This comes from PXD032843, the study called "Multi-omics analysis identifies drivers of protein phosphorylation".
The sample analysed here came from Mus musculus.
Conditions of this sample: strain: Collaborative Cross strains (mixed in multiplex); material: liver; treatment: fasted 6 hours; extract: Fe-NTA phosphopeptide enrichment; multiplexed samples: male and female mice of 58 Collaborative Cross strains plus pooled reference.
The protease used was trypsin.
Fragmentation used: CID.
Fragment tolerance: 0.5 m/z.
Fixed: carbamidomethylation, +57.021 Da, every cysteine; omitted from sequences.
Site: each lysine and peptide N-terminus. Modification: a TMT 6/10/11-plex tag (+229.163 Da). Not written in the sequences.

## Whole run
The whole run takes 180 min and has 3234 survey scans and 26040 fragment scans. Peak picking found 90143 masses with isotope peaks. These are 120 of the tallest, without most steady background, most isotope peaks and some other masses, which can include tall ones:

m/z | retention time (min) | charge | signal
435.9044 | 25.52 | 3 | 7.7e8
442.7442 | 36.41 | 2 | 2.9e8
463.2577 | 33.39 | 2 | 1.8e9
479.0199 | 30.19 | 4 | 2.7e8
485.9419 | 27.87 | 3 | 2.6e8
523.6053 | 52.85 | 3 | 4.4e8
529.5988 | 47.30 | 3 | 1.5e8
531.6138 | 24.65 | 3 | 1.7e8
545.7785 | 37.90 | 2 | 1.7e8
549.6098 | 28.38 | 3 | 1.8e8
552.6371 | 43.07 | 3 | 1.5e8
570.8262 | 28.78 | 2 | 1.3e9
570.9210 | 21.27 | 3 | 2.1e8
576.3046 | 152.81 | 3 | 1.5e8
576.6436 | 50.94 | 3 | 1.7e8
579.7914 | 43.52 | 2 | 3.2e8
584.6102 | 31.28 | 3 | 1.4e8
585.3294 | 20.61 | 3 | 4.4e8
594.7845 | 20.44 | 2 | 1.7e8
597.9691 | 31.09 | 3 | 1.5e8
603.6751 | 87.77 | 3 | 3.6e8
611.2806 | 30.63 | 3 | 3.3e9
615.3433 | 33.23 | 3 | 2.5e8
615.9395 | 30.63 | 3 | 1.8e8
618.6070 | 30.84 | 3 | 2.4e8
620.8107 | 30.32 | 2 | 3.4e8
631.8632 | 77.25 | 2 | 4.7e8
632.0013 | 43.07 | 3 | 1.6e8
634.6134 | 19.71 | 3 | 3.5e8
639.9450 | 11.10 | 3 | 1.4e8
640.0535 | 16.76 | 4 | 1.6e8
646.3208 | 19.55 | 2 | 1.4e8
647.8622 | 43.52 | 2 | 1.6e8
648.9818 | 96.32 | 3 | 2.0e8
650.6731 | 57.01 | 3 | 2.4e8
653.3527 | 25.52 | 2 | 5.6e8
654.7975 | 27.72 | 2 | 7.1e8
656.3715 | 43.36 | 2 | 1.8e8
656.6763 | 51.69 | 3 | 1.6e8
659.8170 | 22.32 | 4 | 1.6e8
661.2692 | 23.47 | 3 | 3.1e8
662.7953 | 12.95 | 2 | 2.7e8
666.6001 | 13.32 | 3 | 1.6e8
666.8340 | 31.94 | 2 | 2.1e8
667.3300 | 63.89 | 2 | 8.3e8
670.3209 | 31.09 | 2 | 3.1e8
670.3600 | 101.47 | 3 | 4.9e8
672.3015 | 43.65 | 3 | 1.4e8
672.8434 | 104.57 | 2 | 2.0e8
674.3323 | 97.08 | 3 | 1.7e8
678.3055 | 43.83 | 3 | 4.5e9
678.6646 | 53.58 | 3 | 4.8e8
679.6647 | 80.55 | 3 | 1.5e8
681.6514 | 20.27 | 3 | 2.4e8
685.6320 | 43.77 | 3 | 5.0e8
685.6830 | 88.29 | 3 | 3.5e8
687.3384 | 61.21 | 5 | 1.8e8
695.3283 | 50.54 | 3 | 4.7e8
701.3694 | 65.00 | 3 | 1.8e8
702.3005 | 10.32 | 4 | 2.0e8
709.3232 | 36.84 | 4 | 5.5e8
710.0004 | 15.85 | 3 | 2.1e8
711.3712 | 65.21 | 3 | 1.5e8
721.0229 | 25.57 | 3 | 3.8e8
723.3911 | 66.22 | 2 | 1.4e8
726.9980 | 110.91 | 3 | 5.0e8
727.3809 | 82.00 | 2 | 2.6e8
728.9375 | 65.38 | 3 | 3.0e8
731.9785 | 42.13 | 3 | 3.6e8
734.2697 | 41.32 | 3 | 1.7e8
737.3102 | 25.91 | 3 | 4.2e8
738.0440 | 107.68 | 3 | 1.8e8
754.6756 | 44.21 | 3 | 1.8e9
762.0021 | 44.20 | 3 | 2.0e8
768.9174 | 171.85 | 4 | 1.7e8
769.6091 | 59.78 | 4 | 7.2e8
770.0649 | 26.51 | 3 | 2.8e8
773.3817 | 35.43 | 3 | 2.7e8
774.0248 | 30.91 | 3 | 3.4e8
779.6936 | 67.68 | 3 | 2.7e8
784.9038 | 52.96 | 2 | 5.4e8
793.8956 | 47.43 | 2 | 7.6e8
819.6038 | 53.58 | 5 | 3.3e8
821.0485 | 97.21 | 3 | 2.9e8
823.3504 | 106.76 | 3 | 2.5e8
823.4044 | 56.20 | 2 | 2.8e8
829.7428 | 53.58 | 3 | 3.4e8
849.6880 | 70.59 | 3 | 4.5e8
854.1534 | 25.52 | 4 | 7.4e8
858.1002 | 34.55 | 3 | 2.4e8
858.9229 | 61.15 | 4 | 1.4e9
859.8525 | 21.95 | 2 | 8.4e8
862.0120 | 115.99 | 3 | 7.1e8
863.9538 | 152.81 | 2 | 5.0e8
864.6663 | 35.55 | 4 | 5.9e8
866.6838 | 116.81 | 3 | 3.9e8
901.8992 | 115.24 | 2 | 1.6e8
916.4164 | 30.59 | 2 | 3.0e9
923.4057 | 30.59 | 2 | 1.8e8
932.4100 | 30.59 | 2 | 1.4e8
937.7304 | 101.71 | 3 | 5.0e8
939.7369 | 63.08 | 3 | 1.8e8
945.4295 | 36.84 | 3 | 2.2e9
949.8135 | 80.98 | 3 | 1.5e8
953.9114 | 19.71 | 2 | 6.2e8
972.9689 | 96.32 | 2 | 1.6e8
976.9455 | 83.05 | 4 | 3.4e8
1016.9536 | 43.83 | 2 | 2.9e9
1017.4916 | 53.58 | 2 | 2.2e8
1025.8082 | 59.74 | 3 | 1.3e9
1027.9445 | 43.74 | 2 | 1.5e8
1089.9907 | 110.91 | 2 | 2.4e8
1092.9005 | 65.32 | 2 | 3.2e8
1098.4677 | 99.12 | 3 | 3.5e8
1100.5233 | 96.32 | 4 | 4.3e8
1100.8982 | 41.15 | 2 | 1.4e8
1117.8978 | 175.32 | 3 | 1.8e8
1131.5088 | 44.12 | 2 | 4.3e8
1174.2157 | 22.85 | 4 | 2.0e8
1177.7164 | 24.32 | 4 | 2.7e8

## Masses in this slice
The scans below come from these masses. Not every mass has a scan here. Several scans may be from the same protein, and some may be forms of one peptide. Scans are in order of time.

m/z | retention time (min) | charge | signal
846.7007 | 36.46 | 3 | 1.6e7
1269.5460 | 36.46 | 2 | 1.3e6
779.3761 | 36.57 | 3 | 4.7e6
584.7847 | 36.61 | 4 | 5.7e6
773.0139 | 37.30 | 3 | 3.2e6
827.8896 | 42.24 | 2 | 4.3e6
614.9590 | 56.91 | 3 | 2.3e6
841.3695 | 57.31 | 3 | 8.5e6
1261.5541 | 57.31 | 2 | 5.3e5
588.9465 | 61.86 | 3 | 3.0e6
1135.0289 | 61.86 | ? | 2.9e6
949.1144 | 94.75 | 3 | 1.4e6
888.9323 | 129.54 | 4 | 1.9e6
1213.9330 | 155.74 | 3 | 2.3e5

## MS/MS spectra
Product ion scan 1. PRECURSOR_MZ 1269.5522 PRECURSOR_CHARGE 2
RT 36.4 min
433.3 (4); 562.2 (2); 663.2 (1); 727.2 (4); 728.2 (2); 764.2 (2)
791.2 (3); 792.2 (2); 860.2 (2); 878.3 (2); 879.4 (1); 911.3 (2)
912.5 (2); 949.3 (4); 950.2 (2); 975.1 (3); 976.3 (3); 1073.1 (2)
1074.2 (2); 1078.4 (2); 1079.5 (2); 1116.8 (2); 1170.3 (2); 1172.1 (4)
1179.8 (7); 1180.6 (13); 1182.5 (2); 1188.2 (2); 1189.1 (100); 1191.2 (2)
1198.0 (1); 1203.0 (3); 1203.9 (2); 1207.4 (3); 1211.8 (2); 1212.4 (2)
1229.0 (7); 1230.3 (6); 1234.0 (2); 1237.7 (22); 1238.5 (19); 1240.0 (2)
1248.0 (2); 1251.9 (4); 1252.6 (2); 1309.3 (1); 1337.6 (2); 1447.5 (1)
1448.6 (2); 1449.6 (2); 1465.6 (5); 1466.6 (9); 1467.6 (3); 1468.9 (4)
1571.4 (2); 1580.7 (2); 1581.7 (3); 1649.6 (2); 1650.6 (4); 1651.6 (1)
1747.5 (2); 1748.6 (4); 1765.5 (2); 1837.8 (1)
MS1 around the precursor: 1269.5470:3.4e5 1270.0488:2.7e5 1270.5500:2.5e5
Best match: M[+15.9949]LGEDS[+79.9663]DEEEEANTTEGK
Certainty: near certain
From: Solute carrier family 4 (anion exchanger), member 1, adaptor protein (Slc4a1ap, E9PX68)
Assignments:
y2	433.3
y3	562.2
y4	663.2
b5	791.2
b5 isotope	792.2
b6-H3PO4	860.2
y6	878.3
y6 isotope	879.4
y7	949.3
y7 isotope	950.2
b7-H3PO4	975.1
y8	1078.4
y8 isotope	1079.5
y9	1207.4
y11	1465.6
y13-H3PO4	1649.6

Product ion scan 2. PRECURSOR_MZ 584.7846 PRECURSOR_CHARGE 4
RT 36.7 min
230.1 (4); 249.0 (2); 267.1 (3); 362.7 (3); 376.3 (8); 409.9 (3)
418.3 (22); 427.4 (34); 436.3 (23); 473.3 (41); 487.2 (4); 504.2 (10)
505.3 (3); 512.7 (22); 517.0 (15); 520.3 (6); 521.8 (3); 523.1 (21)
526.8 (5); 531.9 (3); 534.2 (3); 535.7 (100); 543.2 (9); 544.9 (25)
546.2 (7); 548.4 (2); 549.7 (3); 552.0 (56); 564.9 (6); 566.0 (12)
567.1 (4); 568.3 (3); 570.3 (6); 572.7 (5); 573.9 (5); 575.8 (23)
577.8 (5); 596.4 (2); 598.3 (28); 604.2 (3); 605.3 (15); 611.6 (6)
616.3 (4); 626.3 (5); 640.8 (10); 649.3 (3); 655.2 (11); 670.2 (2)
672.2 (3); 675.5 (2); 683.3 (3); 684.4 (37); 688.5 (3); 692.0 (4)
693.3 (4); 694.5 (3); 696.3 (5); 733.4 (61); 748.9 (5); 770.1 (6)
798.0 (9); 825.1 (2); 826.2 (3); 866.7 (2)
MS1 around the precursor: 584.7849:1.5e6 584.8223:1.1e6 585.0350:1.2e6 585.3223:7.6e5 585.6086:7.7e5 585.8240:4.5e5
Best match: S[+79.9663]EDELRPDVDEHTQK
Certainty: near certain
From: RalBP1-associated Eps domain-containing protein 1 (Reps1, O54916)
Assignments:
y1	376.3
y5^2+	436.3
y2	504.2
y2 isotope	505.3
y11^3+	523.1
y7^2+ or b3-H3PO4	543.2
y12^3+	566.0
y3	605.3
y9^2+	649.3
b4-H3PO4	672.2
b10-H3PO4^2+	684.4
b10^2+	733.4
b11-H3PO4^2+	748.9
b4	770.1
b11^2+	798.0

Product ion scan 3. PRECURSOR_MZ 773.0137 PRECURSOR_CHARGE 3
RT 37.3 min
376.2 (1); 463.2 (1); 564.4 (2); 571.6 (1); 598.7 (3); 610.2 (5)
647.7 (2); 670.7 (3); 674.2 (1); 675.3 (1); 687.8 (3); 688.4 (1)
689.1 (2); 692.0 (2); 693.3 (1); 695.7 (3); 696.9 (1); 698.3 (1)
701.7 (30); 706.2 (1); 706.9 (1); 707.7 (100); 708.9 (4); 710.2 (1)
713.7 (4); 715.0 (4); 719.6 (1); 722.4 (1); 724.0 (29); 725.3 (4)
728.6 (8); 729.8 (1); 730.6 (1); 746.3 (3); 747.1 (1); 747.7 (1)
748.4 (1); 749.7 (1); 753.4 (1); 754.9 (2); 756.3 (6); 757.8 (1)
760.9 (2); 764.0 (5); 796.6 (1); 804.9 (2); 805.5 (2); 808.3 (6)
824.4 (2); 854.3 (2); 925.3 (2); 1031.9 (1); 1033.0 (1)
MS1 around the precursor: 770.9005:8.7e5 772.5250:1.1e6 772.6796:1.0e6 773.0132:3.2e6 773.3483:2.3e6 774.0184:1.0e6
Best match: GNGS[+79.9663]GGSRENS[+79.9663]TVDFSK
Certainty: toss-up
Could also be: GNGSGGS[+79.9663]RENS[+79.9663]TVDFSK - long shot; GNGS[+79.9663]GGS[+79.9663]RENSTVDFSK - long shot
The fragments leave the site open.
From: Anion exchange protein (Slc4a7, I1VGT4)
Assignments, assuming the first:
y3	610.2
b11-H3PO4^2+	647.7
b11-H2O^2+	687.8
y4	725.3
y10^2+	746.3
b14-H3PO4^2+	805.5
b7-H2O	808.3
b14^2+	854.3

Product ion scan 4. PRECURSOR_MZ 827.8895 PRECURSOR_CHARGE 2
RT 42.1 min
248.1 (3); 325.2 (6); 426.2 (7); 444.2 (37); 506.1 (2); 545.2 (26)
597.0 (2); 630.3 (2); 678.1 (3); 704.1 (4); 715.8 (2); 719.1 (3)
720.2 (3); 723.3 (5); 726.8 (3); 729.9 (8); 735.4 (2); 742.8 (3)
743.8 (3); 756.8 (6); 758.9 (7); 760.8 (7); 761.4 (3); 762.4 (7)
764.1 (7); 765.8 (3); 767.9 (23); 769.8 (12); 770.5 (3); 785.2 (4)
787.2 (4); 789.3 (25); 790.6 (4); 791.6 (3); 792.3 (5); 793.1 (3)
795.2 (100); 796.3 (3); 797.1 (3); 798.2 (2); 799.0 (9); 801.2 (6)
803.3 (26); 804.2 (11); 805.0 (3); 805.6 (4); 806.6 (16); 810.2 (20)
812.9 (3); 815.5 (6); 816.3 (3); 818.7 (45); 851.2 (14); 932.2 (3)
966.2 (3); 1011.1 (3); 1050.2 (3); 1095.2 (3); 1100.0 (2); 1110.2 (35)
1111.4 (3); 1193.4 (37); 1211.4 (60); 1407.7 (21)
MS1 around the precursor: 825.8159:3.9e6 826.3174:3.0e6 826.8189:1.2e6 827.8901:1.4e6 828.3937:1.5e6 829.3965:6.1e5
Best match: ASS[+79.9663]PAQCVTPVQT
Certainty: very likely
Could also be: AS[+79.9663]SPAQCVTPVQT - long shot
The fragments leave the site open.
From: Phosphatidylinositol-3,5-bisphosphate 3-phosphatase MTMR2 (Mtmr2, Q9Z2D1)
Assignments, assuming the first:
y2	248.1
y4-H2O	426.2
y4	444.2
y5	545.2
b5	723.3
y7-NH3	787.2
precursor-H2O^2+	818.7
b6	851.2
y8	932.2
b7	1011.1
b8	1110.2
b8 isotope	1111.4
b9-H2O	1193.4
b9	1211.4
b11	1407.7

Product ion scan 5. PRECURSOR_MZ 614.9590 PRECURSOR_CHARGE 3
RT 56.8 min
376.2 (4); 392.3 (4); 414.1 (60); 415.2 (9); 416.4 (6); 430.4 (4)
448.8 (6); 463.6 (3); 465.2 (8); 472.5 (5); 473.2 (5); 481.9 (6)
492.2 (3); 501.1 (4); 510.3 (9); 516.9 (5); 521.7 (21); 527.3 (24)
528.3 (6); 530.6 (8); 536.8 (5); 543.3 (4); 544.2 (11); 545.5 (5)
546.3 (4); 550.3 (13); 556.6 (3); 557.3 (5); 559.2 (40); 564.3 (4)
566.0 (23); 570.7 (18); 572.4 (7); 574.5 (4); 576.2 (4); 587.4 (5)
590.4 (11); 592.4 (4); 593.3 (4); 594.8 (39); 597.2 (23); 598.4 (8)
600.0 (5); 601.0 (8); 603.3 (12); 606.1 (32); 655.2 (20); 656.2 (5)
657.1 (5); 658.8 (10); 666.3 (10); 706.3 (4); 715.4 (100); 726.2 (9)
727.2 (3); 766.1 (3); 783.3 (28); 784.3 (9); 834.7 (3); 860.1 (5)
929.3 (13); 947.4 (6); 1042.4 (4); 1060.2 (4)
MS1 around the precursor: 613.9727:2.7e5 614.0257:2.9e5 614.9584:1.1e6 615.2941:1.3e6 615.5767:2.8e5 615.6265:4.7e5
Best match: SS[+79.9663]SCESLGAQLPAAR
Certainty: toss-up
Could also be: SSS[+79.9663]CESLGAQLPAAR - toss-up; S[+79.9663]SSCESLGAQLPAAR - long shot
The fragments leave the site open.
From: Phosphatidylinositol-3,5-bisphosphate 3-phosphatase MTMR2 (Mtmr2, Q9Z2D1)
Assignments, assuming the first:
y8^2+	392.3
y4	414.1
y4 isotope	415.2
y9^2+	448.8
b3-H3PO4	473.2
y10^2+	492.2
b8-H3PO4^2+	510.3
b7-H2O^2+	521.7
y5	527.3
y5 isotope	528.3
b7^2+	530.6
b8-H2O^2+	550.3
b8^2+	559.2
b9^2+	594.8
y6	655.2
y6 isotope	656.2
b10^2+	658.8
b11-H3PO4^2+	666.3
b11^2+	715.4
y7	726.2
y7 isotope	727.2
y8	783.3
y8 isotope	784.3
b5	860.1

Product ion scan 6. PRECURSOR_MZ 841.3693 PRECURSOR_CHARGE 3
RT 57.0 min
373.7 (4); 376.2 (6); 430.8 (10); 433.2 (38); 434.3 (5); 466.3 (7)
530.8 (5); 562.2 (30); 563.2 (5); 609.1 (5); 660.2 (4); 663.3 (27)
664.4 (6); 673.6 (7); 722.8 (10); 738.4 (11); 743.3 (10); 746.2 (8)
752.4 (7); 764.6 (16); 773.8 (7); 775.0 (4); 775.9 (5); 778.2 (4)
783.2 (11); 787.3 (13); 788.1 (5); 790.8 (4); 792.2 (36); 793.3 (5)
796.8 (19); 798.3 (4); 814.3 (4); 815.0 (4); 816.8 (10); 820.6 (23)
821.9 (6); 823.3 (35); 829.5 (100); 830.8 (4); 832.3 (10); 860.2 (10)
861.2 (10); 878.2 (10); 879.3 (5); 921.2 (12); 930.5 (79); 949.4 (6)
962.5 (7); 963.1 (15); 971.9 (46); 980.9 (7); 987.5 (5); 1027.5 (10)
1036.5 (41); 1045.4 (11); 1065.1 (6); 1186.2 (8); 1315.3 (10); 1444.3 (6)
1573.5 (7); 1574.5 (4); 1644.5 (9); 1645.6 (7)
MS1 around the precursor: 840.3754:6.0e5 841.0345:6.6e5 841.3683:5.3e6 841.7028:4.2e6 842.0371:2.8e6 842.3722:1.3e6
Compared with scan 1, the neutral mass is about 16.00 Da lighter. Shared peaks include that scan's y2, y3, y4, y6 and y7.
Best match: MLGEDS[+79.9663]DEEEEANTTEGK
Certainty: near certain
From: Solute carrier family 4 (anion exchanger), member 1, adaptor protein (Slc4a1ap, E9PX68)
Assignments:
y1	376.2
y2	433.2
y2 isotope	434.3
y3	562.2
y3 isotope	563.2
b9-H3PO4^2+	609.1
b4	660.2
y4	663.3
y4 isotope	664.4
b10-H3PO4^2+	673.6
b10^2+	722.8
b11-H3PO4^2+	738.4
y5	764.6
b12-H3PO4^2+	773.8
b11-H2O^2+	778.2
b11^2+	787.3
y12^2+	790.8
b12^2+	823.3
b13-H3PO4^2+	830.8
y6	878.2
y6 isotope	879.3
b14-H2O^2+	921.2
b14^2+	930.5
y7	949.4
b15-H2O^2+	971.9
b15^2+	980.9
y15-H2O^2+	987.5
b16-H2O^2+	1036.5
b16^2+	1045.4
b8	1186.2
b9	1315.3
b10	1444.3
b11	1573.5
b11 isotope	1574.5
b12	1644.5
b12 isotope	1645.6

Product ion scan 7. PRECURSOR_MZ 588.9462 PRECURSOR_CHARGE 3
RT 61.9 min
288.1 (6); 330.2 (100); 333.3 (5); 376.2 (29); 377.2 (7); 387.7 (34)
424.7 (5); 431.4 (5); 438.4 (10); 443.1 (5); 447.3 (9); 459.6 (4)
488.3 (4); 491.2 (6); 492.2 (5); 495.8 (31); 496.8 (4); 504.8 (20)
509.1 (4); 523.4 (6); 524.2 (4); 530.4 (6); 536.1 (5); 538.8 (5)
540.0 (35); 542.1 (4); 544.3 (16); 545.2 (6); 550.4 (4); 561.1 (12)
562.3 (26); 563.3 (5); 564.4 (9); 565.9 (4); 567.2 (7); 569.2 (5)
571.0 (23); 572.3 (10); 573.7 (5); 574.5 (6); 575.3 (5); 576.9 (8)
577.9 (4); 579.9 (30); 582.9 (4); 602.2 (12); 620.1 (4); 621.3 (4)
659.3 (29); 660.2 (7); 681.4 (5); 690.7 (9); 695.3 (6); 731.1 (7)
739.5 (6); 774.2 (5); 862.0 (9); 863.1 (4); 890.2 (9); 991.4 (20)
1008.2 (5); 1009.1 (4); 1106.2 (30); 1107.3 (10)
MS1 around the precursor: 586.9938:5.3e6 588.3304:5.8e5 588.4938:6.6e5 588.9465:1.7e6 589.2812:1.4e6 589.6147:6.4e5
Best match: QS[+79.9663]SSYEDPWK
Certainty: toss-up
Could also be: QSS[+79.9663]SYEDPWK - long shot; QSSS[+79.9663]YEDPWK - long shot
The fragments leave the site open.
From: RalBP1-associated Eps domain-containing protein 1 (Reps1, O54916)
Assignments, assuming the first:
a1 or y3^2+	330.2
y1	376.2
y1 isotope	377.2
y4^2+	387.7
b6-H3PO4^2+	447.3
b6^2+	495.8
b7-H3PO4^2+	504.8
y2	562.3
y2 isotope	563.3
b8^2+	602.2
y3	659.3
y3 isotope	660.2
y4	774.2
b5	862.0
b5 isotope	863.1
b6	991.4
b7	1106.2
b7 isotope	1107.3

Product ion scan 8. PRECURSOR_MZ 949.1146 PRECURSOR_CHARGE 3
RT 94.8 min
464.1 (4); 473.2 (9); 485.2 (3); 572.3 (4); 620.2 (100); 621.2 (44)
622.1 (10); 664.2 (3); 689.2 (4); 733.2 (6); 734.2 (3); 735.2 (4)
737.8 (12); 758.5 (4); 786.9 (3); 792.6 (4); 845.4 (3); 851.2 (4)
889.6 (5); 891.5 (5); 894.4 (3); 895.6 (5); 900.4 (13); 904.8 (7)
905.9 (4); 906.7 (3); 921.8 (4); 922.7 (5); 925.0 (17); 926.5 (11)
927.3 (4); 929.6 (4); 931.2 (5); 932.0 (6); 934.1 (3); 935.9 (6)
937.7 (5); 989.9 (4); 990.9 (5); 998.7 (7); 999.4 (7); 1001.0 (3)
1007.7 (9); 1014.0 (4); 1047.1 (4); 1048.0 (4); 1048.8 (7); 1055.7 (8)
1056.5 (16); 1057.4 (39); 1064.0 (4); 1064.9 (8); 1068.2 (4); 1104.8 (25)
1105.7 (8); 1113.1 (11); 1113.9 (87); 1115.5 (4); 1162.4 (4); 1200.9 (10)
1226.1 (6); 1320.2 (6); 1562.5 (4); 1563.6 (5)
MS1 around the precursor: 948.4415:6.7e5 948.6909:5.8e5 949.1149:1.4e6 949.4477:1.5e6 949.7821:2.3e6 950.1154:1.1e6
Best match: LAASYSSDSENQGSYS[+79.9663]GVIPPPPGR
Certainty: long shot
Could also be: LAASYS[+79.9663]SDSENQGSYSGVIPPPPGR - long shot; LAASYSS[+79.9663]DSENQGSYSGVIPPPPGR - long shot; LAASYSSDSENQGS[+79.9663]YSGVIPPPPGR - long shot
The fragments leave the site open.
From: RalBP1-associated Eps domain-containing protein 1 (Reps1, O54916), if the peptide is right
Assignments, assuming the first:
b3	485.2
b4	572.3
y6	620.2
y6 isotope	621.2
b5	735.2
y9	889.6
b7-H2O	891.5
b17^2+ or b18-H3PO4^2+	1007.7
y10	1056.5
b18^2+	1057.4
b19-H3PO4^2+	1064.9
b20-H3PO4^2+	1113.1
b19^2+	1113.9

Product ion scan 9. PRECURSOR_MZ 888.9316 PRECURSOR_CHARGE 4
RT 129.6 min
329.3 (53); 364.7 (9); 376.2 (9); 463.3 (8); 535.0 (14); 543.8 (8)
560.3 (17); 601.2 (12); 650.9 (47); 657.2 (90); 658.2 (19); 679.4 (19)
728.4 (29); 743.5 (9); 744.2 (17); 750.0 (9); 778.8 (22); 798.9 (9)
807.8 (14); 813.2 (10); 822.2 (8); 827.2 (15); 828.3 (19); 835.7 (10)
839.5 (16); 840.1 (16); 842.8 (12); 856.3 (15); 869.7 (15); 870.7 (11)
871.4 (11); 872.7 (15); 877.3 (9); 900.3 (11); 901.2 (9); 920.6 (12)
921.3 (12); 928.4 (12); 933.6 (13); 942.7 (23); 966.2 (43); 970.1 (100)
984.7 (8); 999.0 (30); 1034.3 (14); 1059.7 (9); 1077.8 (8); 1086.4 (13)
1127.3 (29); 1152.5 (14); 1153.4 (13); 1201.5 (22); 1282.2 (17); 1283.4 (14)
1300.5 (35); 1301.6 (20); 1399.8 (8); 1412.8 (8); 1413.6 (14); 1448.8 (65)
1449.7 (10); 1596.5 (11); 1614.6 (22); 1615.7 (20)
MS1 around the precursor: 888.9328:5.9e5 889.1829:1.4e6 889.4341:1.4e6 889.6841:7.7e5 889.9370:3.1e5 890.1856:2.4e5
Best match: LIDLEDSADVGEQPGEVGYSGS[+79.9663]PAEAPPSK
Certainty: very likely
Could also be: LIDLEDSADVGEQPGEVGYS[+79.9663]GSPAEAPPSK - long shot
The fragments leave the site open.
From: RalBP1-associated Eps domain-containing protein 1 (Reps1, O54916)
Assignments, assuming the first:
y4^2+	329.3
y5^2+	364.7
y1	376.2
y2	463.3
y3	560.3
b10^2+	650.9
y4	657.2
y4 isotope	658.2
y5	728.4
y13^2+	778.8
b5	813.2
y14^2+	828.3
y16^2+	921.3
b6 or y7	928.4
y17^2+	970.1
b17^2+	999.0
b8	1086.4
b20^2+	1152.5
b9	1201.5
b10	1300.5
b10 isotope	1301.6
b26-H3PO4^2+	1399.8
b26^2+	1448.8
b13	1614.6
b13 isotope	1615.7

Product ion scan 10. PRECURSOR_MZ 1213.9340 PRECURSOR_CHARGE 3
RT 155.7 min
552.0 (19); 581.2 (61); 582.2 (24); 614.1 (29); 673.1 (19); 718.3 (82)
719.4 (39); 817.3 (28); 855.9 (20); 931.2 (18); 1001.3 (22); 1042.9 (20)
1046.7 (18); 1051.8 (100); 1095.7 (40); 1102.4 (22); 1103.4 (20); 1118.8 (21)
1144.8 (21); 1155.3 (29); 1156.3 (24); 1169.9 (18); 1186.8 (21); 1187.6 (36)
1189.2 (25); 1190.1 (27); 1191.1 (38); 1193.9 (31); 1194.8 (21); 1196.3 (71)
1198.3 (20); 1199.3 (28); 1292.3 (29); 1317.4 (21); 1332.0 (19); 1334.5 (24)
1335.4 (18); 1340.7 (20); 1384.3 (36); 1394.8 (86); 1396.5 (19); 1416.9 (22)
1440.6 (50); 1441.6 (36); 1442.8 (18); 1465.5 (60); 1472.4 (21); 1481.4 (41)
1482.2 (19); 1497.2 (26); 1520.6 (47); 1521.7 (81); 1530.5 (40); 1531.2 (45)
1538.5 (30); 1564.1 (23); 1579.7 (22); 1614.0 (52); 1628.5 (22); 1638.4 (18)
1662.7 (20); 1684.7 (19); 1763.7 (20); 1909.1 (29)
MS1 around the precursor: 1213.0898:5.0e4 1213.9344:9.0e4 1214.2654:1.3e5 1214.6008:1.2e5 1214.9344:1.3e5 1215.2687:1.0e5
Best match: S[+79.9663]PSMPSLNQTWPELNQSSEDTAIVHPVPIR
Certainty: toss-up
Could also be: SPSMPS[+79.9663]LNQTWPELNQSSEDTAIVHPVPIR - long shot; SPS[+79.9663]MPSLNQTWPELNQSSEDTAIVHPVPIR - long shot
The fragments leave the site open.
From: a variant or close relative of RalBP1-associated Eps domain-containing protein 1 (Reps1, O54916)
Assignments, assuming the first:
y5	581.2
y5 isotope	582.2
b4-H3PO4	614.1
y6	718.3
y6 isotope	719.4
y7	817.3
y19-NH3^2+ or y19-H2O^2+	1042.9
y10	1102.4
y20^2+	1144.8
b10-H2O	1334.5
b11-H3PO4	1440.6
b11-H3PO4 isotope	1441.6
b25-H3PO4^2+	1481.4
y14	1520.6
y27^2+ or b25^2+	1530.5
b11	1538.5
b27^2+	1628.5
b29-H3PO4^2+	1684.7

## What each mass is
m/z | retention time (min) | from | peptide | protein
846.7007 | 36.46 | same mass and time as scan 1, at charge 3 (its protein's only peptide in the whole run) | M[+15.9949]LGEDS[+79.9663]DEEEEANTTEGK | Slc4a1ap (rests on one peptide)
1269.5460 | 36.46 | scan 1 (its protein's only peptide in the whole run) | M[+15.9949]LGEDS[+79.9663]DEEEEANTTEGK | Slc4a1ap (rests on one peptide)
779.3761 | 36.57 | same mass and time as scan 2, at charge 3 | S[+79.9663]EDELRPDVDEHTQK | Reps1
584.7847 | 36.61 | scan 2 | S[+79.9663]EDELRPDVDEHTQK | Reps1
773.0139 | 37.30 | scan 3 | GNGS[+79.9663]GGSRENS[+79.9663]TVDFSK (site uncertain) | Slc4a7
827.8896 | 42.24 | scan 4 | ASS[+79.9663]PAQCVTPVQT (site uncertain) | Mtmr2
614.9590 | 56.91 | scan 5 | SS[+79.9663]SCESLGAQLPAAR (site uncertain) | Mtmr2
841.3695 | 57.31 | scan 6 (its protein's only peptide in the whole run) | MLGEDS[+79.9663]DEEEEANTTEGK | Slc4a1ap (rests on one peptide)
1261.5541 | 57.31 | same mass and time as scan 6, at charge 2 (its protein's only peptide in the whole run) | MLGEDS[+79.9663]DEEEEANTTEGK | Slc4a1ap (rests on one peptide)
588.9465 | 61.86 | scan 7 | QS[+79.9663]SSYEDPWK (site uncertain) | Reps1
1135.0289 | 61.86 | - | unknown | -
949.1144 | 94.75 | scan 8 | LAASYSSDSENQGSYS[+79.9663]GVIPPPPGR (only a guess) | Reps1, if the peptide is right
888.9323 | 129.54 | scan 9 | LIDLEDSADVGEQPGEVGYSGS[+79.9663]PAEAPPSK (site uncertain) | Reps1
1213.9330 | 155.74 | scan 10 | S[+79.9663]PSMPSLNQTWPELNQSSEDTAIVHPVPIR (site uncertain) | a variant or close relative of Reps1

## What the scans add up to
- Scans 2, 7, 9 and 10: 4 peptides of RalBP1-associated Eps domain-containing protein 1 (Reps1, O54916) or of its close relatives. Scan 8 may belong here too.
- Scans 4 and 5: 2 peptides of Phosphatidylinositol-3,5-bisphosphate 3-phosphatase MTMR2 (Mtmr2, Q9Z2D1). These scans cover residues 4-18 and 629-641 of its 643 residues.